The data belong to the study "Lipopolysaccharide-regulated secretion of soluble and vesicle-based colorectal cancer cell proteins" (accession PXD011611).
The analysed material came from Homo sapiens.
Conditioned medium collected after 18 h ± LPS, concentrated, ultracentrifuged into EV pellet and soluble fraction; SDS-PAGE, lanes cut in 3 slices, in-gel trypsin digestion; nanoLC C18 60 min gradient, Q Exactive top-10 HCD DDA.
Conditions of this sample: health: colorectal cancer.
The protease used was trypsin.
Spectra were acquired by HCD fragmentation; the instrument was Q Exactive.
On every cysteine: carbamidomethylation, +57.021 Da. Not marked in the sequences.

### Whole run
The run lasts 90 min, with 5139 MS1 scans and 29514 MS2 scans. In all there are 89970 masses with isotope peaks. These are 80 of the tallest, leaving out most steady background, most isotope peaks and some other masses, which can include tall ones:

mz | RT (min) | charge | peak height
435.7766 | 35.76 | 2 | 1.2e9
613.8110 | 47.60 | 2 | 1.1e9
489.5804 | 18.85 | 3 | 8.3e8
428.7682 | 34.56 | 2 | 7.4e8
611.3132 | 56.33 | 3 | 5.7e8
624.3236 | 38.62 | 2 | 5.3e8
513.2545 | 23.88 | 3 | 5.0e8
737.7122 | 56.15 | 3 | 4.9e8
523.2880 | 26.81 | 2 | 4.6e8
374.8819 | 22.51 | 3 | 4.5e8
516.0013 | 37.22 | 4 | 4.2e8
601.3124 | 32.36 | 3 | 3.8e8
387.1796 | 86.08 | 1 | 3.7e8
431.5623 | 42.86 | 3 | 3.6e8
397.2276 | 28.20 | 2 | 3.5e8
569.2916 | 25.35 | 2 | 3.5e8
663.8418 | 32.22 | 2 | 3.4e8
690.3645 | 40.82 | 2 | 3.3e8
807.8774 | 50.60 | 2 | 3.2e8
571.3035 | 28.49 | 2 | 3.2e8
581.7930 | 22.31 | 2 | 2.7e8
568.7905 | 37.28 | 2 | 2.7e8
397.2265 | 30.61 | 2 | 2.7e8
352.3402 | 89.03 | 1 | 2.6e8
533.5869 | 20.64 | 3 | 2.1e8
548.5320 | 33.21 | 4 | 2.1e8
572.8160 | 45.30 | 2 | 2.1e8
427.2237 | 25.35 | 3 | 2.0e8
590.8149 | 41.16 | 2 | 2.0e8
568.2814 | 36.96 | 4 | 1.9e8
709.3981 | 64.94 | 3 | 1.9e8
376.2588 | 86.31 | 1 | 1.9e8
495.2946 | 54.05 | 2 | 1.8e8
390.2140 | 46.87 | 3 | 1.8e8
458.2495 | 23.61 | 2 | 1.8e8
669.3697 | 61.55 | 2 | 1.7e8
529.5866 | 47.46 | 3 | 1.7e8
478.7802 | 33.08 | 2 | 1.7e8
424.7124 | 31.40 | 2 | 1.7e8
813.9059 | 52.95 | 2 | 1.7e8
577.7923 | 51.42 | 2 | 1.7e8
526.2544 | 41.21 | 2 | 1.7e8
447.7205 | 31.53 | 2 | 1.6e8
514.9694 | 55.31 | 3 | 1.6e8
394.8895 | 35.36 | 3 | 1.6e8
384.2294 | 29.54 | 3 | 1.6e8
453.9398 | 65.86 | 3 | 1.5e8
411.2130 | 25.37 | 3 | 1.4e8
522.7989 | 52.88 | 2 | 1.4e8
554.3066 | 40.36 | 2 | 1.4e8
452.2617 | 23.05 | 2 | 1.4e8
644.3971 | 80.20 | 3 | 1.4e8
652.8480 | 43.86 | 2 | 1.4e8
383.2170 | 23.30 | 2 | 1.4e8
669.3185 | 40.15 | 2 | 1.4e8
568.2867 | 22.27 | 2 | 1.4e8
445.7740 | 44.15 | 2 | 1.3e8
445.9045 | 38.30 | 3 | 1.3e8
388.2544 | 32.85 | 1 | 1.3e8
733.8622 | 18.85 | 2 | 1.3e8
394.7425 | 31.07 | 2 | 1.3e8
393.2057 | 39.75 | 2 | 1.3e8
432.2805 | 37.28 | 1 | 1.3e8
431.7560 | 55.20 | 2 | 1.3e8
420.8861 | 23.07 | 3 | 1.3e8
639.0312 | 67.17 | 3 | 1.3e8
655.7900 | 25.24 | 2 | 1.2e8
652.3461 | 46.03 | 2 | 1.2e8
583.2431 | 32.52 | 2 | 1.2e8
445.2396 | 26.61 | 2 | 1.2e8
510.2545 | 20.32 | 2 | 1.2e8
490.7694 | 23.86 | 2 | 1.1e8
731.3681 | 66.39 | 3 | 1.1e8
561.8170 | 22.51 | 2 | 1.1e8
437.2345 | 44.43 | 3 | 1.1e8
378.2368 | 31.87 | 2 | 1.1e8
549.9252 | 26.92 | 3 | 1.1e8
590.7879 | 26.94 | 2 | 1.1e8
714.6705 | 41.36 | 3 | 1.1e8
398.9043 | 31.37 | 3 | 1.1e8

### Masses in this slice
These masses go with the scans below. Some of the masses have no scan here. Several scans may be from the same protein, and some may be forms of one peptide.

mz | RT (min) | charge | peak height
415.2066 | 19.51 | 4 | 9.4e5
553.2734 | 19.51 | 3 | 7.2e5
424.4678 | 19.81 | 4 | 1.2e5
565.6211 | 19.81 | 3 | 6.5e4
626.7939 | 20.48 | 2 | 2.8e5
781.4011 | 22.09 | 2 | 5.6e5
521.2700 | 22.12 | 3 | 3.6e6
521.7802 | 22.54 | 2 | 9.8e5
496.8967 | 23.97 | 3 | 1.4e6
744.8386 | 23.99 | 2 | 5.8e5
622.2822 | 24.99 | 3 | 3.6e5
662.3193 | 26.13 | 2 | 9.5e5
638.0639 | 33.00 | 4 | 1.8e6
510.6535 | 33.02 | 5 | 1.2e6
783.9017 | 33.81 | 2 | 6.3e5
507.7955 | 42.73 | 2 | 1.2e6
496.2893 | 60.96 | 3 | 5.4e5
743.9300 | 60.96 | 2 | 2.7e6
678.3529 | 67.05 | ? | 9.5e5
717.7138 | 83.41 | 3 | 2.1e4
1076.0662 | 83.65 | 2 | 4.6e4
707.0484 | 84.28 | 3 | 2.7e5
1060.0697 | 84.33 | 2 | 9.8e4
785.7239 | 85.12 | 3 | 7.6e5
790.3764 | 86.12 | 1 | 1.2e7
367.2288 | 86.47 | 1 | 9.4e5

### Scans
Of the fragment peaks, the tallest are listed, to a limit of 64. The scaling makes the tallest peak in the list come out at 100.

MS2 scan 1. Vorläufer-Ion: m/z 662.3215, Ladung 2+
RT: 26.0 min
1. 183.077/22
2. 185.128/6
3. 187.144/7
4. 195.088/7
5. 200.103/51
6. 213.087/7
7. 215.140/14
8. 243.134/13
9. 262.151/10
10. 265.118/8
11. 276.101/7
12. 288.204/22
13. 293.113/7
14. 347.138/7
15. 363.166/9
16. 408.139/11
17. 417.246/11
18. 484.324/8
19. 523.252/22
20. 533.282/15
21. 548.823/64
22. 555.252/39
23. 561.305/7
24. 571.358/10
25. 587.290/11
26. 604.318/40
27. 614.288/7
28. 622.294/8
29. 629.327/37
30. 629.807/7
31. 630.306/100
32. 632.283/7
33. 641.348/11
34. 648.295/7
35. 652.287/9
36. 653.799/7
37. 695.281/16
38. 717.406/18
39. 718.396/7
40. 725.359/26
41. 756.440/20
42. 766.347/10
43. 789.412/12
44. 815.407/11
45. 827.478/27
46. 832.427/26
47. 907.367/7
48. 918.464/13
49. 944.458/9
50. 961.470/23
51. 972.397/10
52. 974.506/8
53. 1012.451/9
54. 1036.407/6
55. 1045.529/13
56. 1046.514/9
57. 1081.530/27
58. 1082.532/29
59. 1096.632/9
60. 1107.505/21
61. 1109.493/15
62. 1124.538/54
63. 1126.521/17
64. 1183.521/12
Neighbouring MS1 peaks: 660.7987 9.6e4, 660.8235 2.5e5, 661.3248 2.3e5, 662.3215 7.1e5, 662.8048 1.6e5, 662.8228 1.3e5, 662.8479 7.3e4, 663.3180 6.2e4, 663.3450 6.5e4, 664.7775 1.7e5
Matched peaks:
262.151 → y2
533.282 → y4
604.318 → y5
717.406 → y6
832.427 → y7
961.470 → y8
1124.538 → y9
200.103 → b2
363.166 → b3
587.290 → y5-NH3
815.407 → y7-NH3
944.458 → y8-NH3
1107.505 → y9-NH3
183.077 → b2-NH3
653.799 → prec-NH3++
408.139 → internal-YED
Proposed sequence: AQYEDIANR[+0.9840]SR (probable, 90%)

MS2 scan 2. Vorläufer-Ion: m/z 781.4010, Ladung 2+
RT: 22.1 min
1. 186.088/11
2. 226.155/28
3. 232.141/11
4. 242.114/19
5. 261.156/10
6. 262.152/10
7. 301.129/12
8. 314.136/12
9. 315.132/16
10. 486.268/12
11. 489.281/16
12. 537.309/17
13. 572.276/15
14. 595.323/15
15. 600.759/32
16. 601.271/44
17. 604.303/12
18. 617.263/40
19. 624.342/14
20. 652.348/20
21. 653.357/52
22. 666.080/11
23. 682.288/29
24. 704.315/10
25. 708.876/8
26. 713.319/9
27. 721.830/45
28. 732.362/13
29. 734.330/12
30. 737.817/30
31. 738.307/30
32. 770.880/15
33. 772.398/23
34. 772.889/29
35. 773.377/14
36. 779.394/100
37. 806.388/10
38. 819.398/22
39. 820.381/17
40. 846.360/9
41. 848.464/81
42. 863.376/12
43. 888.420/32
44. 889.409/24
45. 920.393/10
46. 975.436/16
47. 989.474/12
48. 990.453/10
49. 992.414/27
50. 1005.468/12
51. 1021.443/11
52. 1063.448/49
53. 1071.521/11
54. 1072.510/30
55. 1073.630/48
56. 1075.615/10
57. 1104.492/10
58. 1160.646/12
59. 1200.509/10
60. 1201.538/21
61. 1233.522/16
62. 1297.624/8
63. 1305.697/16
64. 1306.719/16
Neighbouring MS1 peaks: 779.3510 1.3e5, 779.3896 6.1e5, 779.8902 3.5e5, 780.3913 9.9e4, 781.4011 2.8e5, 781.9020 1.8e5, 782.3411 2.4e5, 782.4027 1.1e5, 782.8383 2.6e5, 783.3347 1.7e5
Matched peaks:
595.323 → y5
652.348 → y6
848.464 → y8
537.309 → y10++
1160.646 → y11
624.342 → y12++
186.088 → b2
315.132 → b3
772.398 → prec-H2O++
772.889 → prec-NH3++
Proposed sequence: ANESSPKPVGPPPER (confident, 99%)

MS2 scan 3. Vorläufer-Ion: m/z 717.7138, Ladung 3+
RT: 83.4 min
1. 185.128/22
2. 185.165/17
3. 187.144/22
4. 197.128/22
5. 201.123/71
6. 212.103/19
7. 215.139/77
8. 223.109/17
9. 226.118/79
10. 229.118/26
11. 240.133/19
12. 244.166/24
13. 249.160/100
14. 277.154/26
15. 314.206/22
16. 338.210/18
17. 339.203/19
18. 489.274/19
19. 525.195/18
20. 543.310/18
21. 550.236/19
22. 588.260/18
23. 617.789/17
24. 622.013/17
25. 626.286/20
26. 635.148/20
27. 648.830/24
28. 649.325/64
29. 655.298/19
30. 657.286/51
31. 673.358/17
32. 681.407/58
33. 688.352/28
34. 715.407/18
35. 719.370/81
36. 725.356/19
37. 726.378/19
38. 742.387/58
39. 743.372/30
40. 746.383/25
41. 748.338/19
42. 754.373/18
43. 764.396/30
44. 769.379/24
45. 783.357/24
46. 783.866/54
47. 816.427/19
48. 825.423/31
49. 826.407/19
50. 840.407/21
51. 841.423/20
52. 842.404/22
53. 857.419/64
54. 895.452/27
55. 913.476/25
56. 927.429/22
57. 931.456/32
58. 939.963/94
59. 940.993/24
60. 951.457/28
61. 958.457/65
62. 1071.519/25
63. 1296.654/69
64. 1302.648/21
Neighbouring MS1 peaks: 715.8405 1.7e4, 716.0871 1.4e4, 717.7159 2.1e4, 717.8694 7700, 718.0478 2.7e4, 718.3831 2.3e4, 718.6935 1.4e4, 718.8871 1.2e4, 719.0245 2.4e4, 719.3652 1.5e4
Matched peaks:
657.286 → y4
857.419 → y6
958.457 → y7
1071.519 → y8
1296.654 → y10
648.830 → y10++
185.128 → b2
742.387 → b7
939.963 → y15-NH3++
725.356 → b7-NH3
339.203 → internal-IPQ
Proposed sequence: LAACVNLIPQITSIYEW[+31.9898]K (unlikely, 30%)

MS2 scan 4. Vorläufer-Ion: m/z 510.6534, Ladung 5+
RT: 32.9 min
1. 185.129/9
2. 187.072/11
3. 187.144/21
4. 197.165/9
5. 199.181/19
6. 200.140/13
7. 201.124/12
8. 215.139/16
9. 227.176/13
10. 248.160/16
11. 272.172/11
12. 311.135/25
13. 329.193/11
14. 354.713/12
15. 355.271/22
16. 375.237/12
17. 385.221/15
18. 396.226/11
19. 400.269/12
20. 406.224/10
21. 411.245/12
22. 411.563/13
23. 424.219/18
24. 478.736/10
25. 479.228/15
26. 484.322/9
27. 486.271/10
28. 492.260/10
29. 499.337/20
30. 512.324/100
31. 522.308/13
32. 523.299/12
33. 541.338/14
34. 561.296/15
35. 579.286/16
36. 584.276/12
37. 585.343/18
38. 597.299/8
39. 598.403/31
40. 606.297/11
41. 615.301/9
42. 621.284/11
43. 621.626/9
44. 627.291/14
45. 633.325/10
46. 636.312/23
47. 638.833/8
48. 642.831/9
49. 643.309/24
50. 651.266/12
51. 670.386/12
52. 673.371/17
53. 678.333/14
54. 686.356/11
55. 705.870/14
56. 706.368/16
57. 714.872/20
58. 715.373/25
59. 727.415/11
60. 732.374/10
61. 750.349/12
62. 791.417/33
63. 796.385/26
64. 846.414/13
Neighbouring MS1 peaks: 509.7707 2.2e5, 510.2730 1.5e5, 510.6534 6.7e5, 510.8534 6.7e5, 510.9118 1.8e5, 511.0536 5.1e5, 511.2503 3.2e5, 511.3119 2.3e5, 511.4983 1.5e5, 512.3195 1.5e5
Matched peaks:
248.160 → y2
385.221 → y3
585.343 → y5
732.374 → y6
846.414 → y7
584.276 → y15+++
627.291 → y16+++
355.271 → b3
484.322 → b4
541.338 → b5
670.386 → b6
642.831 → b11++
686.356 → b12++
714.872 → b13++
478.736 → y8-H2O++
479.228 → y8-NH3++
705.870 → b13-H2O++
706.368 → b13-NH3++
486.271 → internal-ESRL
715.373 → b13++ isotope
Proposed sequence: KLLEGEESRLESGM[+15.9949]QNM[+15.9949]SIHTK (confident, 99%)

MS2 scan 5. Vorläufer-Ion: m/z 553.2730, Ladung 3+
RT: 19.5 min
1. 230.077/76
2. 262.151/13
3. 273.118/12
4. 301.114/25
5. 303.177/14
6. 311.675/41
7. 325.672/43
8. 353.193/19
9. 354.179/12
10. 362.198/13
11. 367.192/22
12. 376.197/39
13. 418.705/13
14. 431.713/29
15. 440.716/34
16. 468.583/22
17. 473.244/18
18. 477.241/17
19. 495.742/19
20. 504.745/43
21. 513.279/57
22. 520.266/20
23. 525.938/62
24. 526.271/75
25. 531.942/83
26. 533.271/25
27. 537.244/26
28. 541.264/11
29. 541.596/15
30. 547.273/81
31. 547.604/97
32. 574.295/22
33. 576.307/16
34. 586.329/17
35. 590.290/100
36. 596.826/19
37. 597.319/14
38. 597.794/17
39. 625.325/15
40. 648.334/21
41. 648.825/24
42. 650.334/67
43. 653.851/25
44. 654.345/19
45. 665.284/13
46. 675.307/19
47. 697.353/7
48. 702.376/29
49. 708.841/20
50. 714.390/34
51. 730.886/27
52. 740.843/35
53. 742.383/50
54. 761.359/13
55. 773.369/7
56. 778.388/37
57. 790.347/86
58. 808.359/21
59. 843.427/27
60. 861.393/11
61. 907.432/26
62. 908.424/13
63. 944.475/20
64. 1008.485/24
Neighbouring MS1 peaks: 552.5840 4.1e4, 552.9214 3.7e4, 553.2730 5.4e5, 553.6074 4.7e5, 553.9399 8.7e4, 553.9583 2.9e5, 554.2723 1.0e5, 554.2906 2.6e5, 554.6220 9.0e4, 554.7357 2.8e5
Matched peaks:
262.151 → y2
537.244 → y4
778.388 → y6
907.432 → y7
513.279 → b5
650.334 → b6
325.672 → b6++
376.197 → b7++
440.716 → b8++
1008.485 → b9
504.745 → b9++
625.325 → b11++
473.244 → y4-CH4SO
586.329 → y5-CH4SO
714.390 → y6-CH4SO
761.359 → y6-NH3
843.427 → y7-CH4SO
944.475 → y8-CH4SO
367.192 → b7-H2O++
431.713 → b8-H2O++
495.742 → b9-H2O++
531.942 → prec-CH4SO+++
547.273 → prec-H2O+++
547.604 → prec-NH3+++
Proposed sequence: REVAGHTEQLQM[+15.9949]SR (confident, 99%)

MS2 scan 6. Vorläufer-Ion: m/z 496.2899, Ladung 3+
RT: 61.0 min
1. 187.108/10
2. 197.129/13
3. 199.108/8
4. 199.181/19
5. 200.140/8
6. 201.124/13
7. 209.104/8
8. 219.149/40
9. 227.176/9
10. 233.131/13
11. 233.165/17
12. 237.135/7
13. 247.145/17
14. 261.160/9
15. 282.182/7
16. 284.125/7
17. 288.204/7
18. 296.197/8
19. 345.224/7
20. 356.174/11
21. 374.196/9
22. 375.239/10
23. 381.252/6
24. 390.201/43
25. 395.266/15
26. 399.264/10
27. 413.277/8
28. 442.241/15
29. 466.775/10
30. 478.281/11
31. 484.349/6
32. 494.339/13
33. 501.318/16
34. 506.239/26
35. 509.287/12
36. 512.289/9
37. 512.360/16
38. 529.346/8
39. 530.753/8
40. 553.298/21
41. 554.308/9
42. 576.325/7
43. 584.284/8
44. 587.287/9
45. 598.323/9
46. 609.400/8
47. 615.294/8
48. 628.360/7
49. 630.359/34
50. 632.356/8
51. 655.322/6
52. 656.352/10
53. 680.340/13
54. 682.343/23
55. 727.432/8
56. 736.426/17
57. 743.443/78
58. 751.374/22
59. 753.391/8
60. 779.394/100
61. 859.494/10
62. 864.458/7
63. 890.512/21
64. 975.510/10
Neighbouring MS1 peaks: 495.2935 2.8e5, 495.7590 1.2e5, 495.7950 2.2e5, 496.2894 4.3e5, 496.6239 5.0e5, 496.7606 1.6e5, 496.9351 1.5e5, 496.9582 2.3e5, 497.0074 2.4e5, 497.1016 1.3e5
Matched peaks:
553.298 → y5
682.343 → y6
779.394 → y7
390.201 → y7++
975.510 → y9
227.176 → b2
413.277 → b4
609.400 → b6
296.197 → b3-H2O
395.266 → b4-H2O
494.339 → b5-H2O
199.181 → a2
284.125 → internal-PEG
399.264 → internal-LSVV
Proposed sequence: LLSVVPVPEGYSVK (confident, 99%)
Likely interfering peptide: VFLENVIR, charge 2, m/z 495.29; its peaks: b2 247.145, y2 288.204, y4 501.318, y5 630.359, y6 743.443, y7 890.512

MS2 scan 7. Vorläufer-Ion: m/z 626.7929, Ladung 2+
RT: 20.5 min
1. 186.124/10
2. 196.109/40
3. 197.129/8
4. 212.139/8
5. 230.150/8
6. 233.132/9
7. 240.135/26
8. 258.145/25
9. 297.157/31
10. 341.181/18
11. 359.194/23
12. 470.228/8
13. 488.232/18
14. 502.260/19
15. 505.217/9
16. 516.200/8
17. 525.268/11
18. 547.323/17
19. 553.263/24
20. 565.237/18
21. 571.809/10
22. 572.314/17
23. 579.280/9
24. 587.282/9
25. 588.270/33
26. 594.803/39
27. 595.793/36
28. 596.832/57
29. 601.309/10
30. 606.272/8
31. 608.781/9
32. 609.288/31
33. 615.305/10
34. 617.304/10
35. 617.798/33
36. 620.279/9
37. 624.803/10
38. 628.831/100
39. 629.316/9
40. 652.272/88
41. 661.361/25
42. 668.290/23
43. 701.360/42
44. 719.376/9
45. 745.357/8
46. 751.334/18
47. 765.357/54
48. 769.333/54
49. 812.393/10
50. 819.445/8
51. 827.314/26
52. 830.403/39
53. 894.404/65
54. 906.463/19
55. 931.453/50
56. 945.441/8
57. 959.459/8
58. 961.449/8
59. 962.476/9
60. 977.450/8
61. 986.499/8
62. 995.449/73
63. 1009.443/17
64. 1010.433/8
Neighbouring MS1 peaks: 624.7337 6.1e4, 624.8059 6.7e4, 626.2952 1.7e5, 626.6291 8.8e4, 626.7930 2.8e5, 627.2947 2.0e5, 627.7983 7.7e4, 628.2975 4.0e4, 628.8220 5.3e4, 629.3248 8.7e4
Matched peaks:
565.237 → y4
652.272 → y5
765.357 → y6
894.404 → y7
995.449 → y8
258.145 → b2
359.194 → b3
488.232 → b4
601.309 → b5
588.270 → y5-CH4SO
701.360 → y6-CH4SO
830.403 → y7-CH4SO
931.453 → y8-CH4SO
977.450 → y8-H2O
553.263 → y9-H2O++
240.135 → b2-H2O
341.181 → b3-H2O
470.228 → b4-H2O
230.150 → a2
617.798 → prec-H2O++
Proposed sequence: [+27.9949]-TKTEISEM[+15.9949]NR (possible, 40%); else TK[+27.9949]TEISEM[+15.9949]NR (unlikely, 30%); else T[+27.9949]KTEISEM[+15.9949]NR (unlikely, 20%)
The doubt is over which residue is modified.

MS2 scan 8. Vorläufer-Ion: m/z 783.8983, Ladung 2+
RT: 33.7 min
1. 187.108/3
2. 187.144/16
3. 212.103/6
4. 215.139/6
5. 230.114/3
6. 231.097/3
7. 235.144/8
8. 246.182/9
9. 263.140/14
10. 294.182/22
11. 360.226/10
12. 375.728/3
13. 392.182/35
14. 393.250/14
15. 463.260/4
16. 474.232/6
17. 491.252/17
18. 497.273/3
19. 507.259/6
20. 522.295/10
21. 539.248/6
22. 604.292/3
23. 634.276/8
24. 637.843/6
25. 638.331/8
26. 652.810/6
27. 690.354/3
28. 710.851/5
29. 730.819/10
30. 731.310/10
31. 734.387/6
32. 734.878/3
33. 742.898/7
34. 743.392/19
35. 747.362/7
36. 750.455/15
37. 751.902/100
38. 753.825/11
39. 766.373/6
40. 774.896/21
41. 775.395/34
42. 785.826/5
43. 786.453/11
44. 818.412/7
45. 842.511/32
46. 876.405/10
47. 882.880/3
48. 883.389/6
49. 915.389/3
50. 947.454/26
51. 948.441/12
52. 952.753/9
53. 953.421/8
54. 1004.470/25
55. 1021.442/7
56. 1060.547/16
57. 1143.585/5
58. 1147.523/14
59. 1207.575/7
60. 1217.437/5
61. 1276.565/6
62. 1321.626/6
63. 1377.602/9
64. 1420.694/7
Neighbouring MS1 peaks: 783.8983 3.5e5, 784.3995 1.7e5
Matched peaks:
246.182 → y2
360.226 → y3
507.259 → y4
690.354 → b5
818.412 → b6
947.454 → b7
474.232 → b7++
1060.547 → b8
1207.575 → b9
604.292 → b9++
1321.626 → b10
1420.694 → b11
710.851 → b11++
1143.585 → b9-CH4SO
652.810 → b10-NH3++
751.902 → prec-CH4SO++
774.896 → prec-H2O++
775.395 → prec-NH3++
Proposed sequence: QLREYQELM[+15.9949]NVK (confident, 99%)

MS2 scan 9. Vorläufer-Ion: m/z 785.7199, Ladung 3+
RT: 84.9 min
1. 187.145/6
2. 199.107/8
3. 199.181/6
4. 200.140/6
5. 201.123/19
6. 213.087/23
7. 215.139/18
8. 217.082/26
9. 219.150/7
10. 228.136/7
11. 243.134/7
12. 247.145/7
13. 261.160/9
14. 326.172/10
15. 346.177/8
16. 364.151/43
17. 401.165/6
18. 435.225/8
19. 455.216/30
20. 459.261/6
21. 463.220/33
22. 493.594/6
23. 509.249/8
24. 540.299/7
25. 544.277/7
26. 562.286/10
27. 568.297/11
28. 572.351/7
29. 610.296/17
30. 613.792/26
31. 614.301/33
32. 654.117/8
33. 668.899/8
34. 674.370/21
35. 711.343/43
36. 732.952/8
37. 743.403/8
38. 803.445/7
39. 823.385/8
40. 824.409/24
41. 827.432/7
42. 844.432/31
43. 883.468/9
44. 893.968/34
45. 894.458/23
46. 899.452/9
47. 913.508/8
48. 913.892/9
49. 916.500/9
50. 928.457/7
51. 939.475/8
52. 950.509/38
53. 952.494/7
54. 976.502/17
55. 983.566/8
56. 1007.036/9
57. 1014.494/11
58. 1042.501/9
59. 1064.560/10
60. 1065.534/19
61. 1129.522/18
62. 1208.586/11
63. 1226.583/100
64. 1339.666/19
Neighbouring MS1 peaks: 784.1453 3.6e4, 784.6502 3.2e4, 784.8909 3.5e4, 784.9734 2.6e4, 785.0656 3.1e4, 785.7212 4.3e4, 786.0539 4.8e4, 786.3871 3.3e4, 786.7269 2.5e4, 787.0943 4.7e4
Matched peaks:
509.249 → y4
610.296 → y5
711.343 → y6
1042.501 → y8
1129.522 → y9
1226.583 → y10
613.792 → y10++
1339.666 → y11
217.082 → b2
364.151 → b3
463.220 → b4
562.286 → b5
544.277 → b5-H2O
435.225 → a4
326.172 → internal-PDL
455.216 → internal-PDLE
568.297 → internal-PDLEL
Proposed sequence: SEFVVPDLELPSW[+31.9898]LTTGNYR (probable, 90%)

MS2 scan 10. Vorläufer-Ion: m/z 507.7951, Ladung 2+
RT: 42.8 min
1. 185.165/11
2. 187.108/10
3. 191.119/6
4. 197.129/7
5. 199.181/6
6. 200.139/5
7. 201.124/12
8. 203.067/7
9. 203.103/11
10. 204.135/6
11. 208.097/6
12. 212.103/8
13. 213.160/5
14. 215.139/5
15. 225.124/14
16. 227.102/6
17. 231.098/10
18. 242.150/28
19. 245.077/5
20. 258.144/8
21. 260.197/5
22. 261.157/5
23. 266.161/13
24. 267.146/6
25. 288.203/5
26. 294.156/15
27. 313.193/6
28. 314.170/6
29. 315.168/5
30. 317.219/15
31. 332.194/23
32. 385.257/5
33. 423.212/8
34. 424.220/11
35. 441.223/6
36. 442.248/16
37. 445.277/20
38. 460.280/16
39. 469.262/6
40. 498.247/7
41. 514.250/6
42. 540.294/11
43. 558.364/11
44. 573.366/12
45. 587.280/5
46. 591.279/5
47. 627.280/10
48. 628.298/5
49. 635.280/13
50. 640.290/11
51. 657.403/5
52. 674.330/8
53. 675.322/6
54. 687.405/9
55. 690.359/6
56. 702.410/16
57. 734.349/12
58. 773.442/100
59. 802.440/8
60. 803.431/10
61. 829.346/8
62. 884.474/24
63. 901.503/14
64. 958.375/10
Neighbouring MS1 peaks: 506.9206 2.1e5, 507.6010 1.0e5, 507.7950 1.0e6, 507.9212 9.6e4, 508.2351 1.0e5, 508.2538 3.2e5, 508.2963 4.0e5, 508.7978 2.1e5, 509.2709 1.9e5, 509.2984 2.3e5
Matched peaks:
260.197 → y2
317.219 → y3
460.280 → y4
573.366 → y5
702.410 → y6
773.442 → y7
901.503 → y8
242.150 → b2
884.474 → y8-NH3
442.248 → y8-H2O++
225.124 → b2-NH3
424.220 → b4-H2O
314.170 → internal-AEI
Proposed sequence: LQAEIE[+14.0157]GLK (probable, 90%)

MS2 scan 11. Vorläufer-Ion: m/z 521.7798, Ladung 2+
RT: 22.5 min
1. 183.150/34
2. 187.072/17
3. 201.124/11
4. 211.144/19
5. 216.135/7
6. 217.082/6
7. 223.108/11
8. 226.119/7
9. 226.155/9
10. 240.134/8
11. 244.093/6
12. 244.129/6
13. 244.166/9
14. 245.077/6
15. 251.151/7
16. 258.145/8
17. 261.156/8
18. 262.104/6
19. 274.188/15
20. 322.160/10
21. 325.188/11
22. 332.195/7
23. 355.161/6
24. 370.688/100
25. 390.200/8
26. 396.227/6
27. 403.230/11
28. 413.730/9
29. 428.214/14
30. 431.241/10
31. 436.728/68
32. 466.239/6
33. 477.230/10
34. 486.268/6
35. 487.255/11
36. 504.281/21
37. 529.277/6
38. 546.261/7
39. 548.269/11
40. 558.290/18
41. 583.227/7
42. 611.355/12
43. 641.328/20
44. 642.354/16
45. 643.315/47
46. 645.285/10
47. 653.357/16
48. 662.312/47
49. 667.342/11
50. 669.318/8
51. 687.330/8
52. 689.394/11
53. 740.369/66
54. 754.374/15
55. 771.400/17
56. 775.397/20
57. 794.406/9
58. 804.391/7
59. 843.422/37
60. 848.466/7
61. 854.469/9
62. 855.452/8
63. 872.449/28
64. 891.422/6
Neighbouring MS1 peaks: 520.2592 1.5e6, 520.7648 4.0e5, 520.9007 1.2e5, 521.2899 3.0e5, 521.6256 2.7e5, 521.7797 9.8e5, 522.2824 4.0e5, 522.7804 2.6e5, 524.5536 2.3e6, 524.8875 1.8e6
Matched peaks:
262.104 → y2
390.200 → y3
477.230 → y4
548.269 → y5
662.312 → y6
775.397 → y7
872.449 → y8
436.728 → y8++
653.357 → b7
244.093 → y2-H2O
245.077 → y2-NH3
645.285 → y6-NH3
428.214 → y8-NH3++
325.188 → internal-PLN
396.227 → internal-PLNA
611.355 → internal-PLNASK
Proposed sequence: AVPLNASKQD (confident, 99%)

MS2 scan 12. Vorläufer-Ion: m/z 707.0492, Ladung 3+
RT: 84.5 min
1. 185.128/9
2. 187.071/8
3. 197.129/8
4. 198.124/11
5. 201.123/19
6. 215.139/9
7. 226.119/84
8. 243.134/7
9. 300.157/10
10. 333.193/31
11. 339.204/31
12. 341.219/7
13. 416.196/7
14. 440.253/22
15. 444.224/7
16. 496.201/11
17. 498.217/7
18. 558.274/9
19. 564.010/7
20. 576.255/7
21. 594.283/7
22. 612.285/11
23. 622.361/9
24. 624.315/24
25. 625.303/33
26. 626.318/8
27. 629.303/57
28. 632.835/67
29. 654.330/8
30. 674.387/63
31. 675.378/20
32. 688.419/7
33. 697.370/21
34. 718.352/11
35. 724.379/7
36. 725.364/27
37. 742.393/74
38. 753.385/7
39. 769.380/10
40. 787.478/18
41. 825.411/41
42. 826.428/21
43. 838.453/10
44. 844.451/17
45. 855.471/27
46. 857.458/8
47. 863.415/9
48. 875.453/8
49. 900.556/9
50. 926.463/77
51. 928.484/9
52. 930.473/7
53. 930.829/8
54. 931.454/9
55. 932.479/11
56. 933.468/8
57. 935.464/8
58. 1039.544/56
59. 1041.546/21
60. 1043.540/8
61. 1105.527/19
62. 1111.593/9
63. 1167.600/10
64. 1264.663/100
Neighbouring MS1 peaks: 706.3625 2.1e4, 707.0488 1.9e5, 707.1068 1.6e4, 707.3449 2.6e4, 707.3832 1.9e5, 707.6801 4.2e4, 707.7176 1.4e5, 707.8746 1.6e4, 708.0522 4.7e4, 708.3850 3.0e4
Matched peaks:
333.193 → y2
625.303 → y4
825.411 → y6
926.463 → y7
1039.544 → y8
1167.600 → y9
1264.663 → y10
632.835 → y10++
932.479 → y15++
185.128 → b2
416.196 → b4
629.303 → b6
742.393 → b7
855.471 → b8
444.224 → y3-H2O
624.315 → y10-NH3++
612.285 → b6-NH3
724.379 → b7-H2O
725.364 → b7-NH3
838.453 → b8-NH3
197.129 → internal-IT-H2O
198.124 → internal-PQ-CO
201.123 → internal-SI
215.139 → internal-IT
226.119 → internal-PQ
339.204 → internal-IPQ
341.219 → internal-NLI
440.253 → internal-PQIT
Proposed sequence: LAACVNLIPQITSIYEWK (confident, 99%)

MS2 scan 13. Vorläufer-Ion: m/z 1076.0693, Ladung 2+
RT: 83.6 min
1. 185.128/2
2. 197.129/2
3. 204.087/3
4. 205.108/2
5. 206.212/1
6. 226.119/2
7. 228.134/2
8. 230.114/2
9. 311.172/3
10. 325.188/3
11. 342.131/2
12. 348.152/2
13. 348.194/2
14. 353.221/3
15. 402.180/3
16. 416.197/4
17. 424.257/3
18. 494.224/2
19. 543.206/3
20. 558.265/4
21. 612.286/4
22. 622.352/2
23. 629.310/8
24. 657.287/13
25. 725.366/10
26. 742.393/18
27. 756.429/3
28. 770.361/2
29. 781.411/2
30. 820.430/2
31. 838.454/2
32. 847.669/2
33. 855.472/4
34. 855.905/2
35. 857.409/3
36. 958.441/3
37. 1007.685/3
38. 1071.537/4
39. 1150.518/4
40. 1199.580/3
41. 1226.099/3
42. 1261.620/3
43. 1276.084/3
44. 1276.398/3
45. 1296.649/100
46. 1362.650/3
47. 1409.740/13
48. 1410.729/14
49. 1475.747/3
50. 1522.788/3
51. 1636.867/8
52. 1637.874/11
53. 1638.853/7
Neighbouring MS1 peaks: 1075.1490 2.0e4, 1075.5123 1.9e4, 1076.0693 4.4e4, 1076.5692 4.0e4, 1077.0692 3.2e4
Against scan 12, the neutral mass is about 32.00 Da heavier. The peaks in common include that scan's b2, b4, b6, b7 and b8. Shifted by that mass: scan 12's y4 to 657.287, y6 to 857.409, y7 to 958.441, y8 to 1071.537, y9 to 1199.580.
Matched peaks:
494.224 → y3
657.287 → y4
770.361 → y5
857.409 → y6
958.441 → y7
1071.537 → y8
1199.580 → y9
1296.649 → y10
1409.740 → y11
1522.788 → y12
1636.867 → y13
185.128 → b2
416.197 → b4
629.310 → b6
742.393 → b7
855.472 → b8
348.152 → y2-NH3
612.286 → b6-NH3
725.366 → b7-NH3
838.454 → b8-NH3
226.119 → internal-PQ
228.134 → internal-NL
402.180 → internal-AACV
1637.874 → y13 isotope
Proposed sequence: LAACVNLIPQITSIYEW[+31.9898]K (probable, 90%)

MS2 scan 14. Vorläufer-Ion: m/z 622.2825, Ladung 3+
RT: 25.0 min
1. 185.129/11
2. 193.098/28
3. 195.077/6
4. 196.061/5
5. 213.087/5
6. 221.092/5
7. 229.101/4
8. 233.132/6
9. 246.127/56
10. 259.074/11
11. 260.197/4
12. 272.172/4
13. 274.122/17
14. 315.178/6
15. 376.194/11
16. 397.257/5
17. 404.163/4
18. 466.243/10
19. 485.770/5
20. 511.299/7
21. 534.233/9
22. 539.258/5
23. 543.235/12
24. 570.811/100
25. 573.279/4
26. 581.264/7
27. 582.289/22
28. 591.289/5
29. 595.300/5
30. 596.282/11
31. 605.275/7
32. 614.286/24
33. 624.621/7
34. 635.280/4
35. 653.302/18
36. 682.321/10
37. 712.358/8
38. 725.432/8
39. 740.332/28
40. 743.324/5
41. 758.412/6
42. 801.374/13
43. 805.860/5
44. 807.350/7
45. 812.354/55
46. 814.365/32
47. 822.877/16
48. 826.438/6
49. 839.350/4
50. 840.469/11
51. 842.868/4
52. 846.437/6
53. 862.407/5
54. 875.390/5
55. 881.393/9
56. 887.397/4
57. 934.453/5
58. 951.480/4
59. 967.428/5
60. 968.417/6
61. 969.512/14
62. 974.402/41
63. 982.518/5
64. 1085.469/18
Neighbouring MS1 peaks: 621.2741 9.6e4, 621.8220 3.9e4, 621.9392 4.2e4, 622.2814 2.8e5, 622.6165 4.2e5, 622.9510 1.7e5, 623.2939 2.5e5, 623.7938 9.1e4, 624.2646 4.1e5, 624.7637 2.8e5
Matched peaks:
376.194 → y4
539.258 → y5
596.282 → y6
653.302 → y7
740.332 → y8
822.877 → y16++
221.092 → b2
605.275 → b6
881.393 → b8
968.417 → b9
635.280 → b12++
967.428 → y10-NH3
814.365 → y16-NH3++
193.098 → a2
Proposed sequence: GYGGNRFESR[+0.9840]SGGYGGSR (probable, 85%)

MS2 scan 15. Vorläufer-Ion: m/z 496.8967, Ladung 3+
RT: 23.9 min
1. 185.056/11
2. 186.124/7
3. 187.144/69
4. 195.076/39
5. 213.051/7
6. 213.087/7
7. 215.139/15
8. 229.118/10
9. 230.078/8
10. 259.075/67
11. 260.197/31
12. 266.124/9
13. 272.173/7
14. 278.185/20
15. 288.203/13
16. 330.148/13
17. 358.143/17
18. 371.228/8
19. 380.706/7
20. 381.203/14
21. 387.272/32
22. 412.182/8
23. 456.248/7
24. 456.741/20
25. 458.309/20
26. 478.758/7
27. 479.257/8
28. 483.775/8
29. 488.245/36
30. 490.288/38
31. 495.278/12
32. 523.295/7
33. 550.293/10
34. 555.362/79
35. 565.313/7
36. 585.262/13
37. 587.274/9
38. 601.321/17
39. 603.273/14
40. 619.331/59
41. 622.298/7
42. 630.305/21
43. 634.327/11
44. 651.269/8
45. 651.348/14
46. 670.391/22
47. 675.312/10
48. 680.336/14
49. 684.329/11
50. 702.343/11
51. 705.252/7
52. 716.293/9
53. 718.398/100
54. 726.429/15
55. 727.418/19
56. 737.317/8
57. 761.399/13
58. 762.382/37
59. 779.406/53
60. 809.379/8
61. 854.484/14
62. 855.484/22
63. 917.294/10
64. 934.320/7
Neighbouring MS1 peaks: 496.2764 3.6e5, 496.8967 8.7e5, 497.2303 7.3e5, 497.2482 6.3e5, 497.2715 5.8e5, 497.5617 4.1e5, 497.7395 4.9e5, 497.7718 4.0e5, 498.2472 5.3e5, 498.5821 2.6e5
Matched peaks:
288.203 → y2
387.272 → y3
458.309 → y4
555.362 → y5
278.185 → y5++
670.391 → y6
550.293 → y10++
630.305 → y11++
230.078 → b2
934.320 → b8
483.775 → y9-H2O++
213.051 → b2-NH3
917.294 → b8-NH3
Proposed sequence: DNCDEGKDPAVIR (confident, 99%)

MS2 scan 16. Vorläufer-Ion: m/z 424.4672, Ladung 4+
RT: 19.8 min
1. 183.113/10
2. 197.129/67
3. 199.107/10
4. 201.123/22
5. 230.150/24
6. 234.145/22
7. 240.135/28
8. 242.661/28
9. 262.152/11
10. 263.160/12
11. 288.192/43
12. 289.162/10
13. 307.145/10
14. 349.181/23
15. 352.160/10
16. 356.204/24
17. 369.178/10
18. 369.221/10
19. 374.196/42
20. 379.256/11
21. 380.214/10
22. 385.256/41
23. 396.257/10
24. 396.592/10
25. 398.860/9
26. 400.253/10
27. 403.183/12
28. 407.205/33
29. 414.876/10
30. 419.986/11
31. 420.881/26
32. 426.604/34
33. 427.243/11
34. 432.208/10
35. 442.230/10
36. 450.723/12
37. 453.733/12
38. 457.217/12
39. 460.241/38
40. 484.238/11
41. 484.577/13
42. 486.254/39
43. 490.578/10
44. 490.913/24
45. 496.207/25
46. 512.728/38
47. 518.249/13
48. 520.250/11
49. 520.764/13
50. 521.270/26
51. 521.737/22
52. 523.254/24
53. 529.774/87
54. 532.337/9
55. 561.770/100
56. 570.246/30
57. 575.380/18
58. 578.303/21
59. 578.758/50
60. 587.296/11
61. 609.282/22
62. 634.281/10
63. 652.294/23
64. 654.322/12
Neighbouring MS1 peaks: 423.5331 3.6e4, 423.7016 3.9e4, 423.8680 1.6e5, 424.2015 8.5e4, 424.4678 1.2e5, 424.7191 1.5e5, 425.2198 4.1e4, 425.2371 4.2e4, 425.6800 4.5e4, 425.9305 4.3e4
Matched peaks:
262.152 → y2
380.214 → y6++
453.733 → y7++
518.249 → y8++
561.770 → y9++
230.150 → b2
460.241 → b4
486.254 → y8-CH4SO++
529.774 → y9-CH4SO++
442.230 → b4-H2O
652.294 → b11-NH3++
Proposed sequence: TKTEISEM[+15.9949]NRNISR (confident, 99%)

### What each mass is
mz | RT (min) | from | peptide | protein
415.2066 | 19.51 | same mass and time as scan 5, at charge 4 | REVAGHTEQLQM[+15.9949]SR | KRT19 (or a close relative)
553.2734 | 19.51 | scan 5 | REVAGHTEQLQM[+15.9949]SR | KRT19 (or a close relative)
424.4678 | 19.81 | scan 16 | TKTEISEM[+15.9949]NRNISR | KRT8 (or a close relative)
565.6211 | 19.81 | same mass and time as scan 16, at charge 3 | TKTEISEM[+15.9949]NRNISR | KRT8 (or a close relative)
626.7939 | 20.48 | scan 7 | [+27.9949]-TKTEISEM[+15.9949]NR (site uncertain) | KRT8 (or a close relative)
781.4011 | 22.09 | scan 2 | ANESSPKPVGPPPER | AIF1L
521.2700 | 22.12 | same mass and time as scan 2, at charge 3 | ANESSPKPVGPPPER | AIF1L
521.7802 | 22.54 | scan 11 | AVPLNASKQD | VAPA
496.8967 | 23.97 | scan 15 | DNCDEGKDPAVIR | GM2A
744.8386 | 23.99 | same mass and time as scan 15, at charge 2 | DNCDEGKDPAVIR | GM2A
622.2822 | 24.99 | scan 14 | GYGGNRFESR[+0.9840]SGGYGGSR | CIRBP
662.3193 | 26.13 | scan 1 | AQYEDIANR[+0.9840]SR | KRT8 (or a close relative)
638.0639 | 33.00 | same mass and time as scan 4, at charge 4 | KLLEGEESRLESGM[+15.9949]QNM[+15.9949]SIHTK | KRT8 (or a close relative)
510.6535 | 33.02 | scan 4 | KLLEGEESRLESGM[+15.9949]QNM[+15.9949]SIHTK | KRT8 (or a close relative)
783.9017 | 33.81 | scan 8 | QLREYQELM[+15.9949]NVK | KRT8 (or a close relative)
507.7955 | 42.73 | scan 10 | LQAEIE[+14.0157]GLK | KRT8 (or a close relative)
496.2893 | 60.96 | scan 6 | LLSVVPVPEGYSVK | ADISSP
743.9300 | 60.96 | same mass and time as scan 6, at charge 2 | LLSVVPVPEGYSVK | ADISSP
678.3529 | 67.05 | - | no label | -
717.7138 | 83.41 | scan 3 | LAACVNLIPQITSIYEW[+31.9898]K (only a guess) | CUTA, if the peptide is right
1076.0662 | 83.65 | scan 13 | LAACVNLIPQITSIYEW[+31.9898]K | CUTA
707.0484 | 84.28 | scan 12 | LAACVNLIPQITSIYEWK | CUTA
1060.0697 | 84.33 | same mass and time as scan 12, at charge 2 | LAACVNLIPQITSIYEWK | CUTA
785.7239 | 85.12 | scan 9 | SEFVVPDLELPSW[+31.9898]LTTGNYR | GM2A
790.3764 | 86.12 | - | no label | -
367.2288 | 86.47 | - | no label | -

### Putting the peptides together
- Scans 1, 4, 7, 8, 10 and 16: 6 peptides of Keratin, type II cytoskeletal 8 (KRT8, P05787). These scans cover residues 265-275, 303-325, 370-381 and 393-414 of its 483 residues. 1 of the peptides could also come from a close relative.
- Scans 9 and 15: 2 peptides of Ganglioside GM2 activator (GM2A, P17900). These scans cover residues 37-49 and 150-169 of its 193 residues.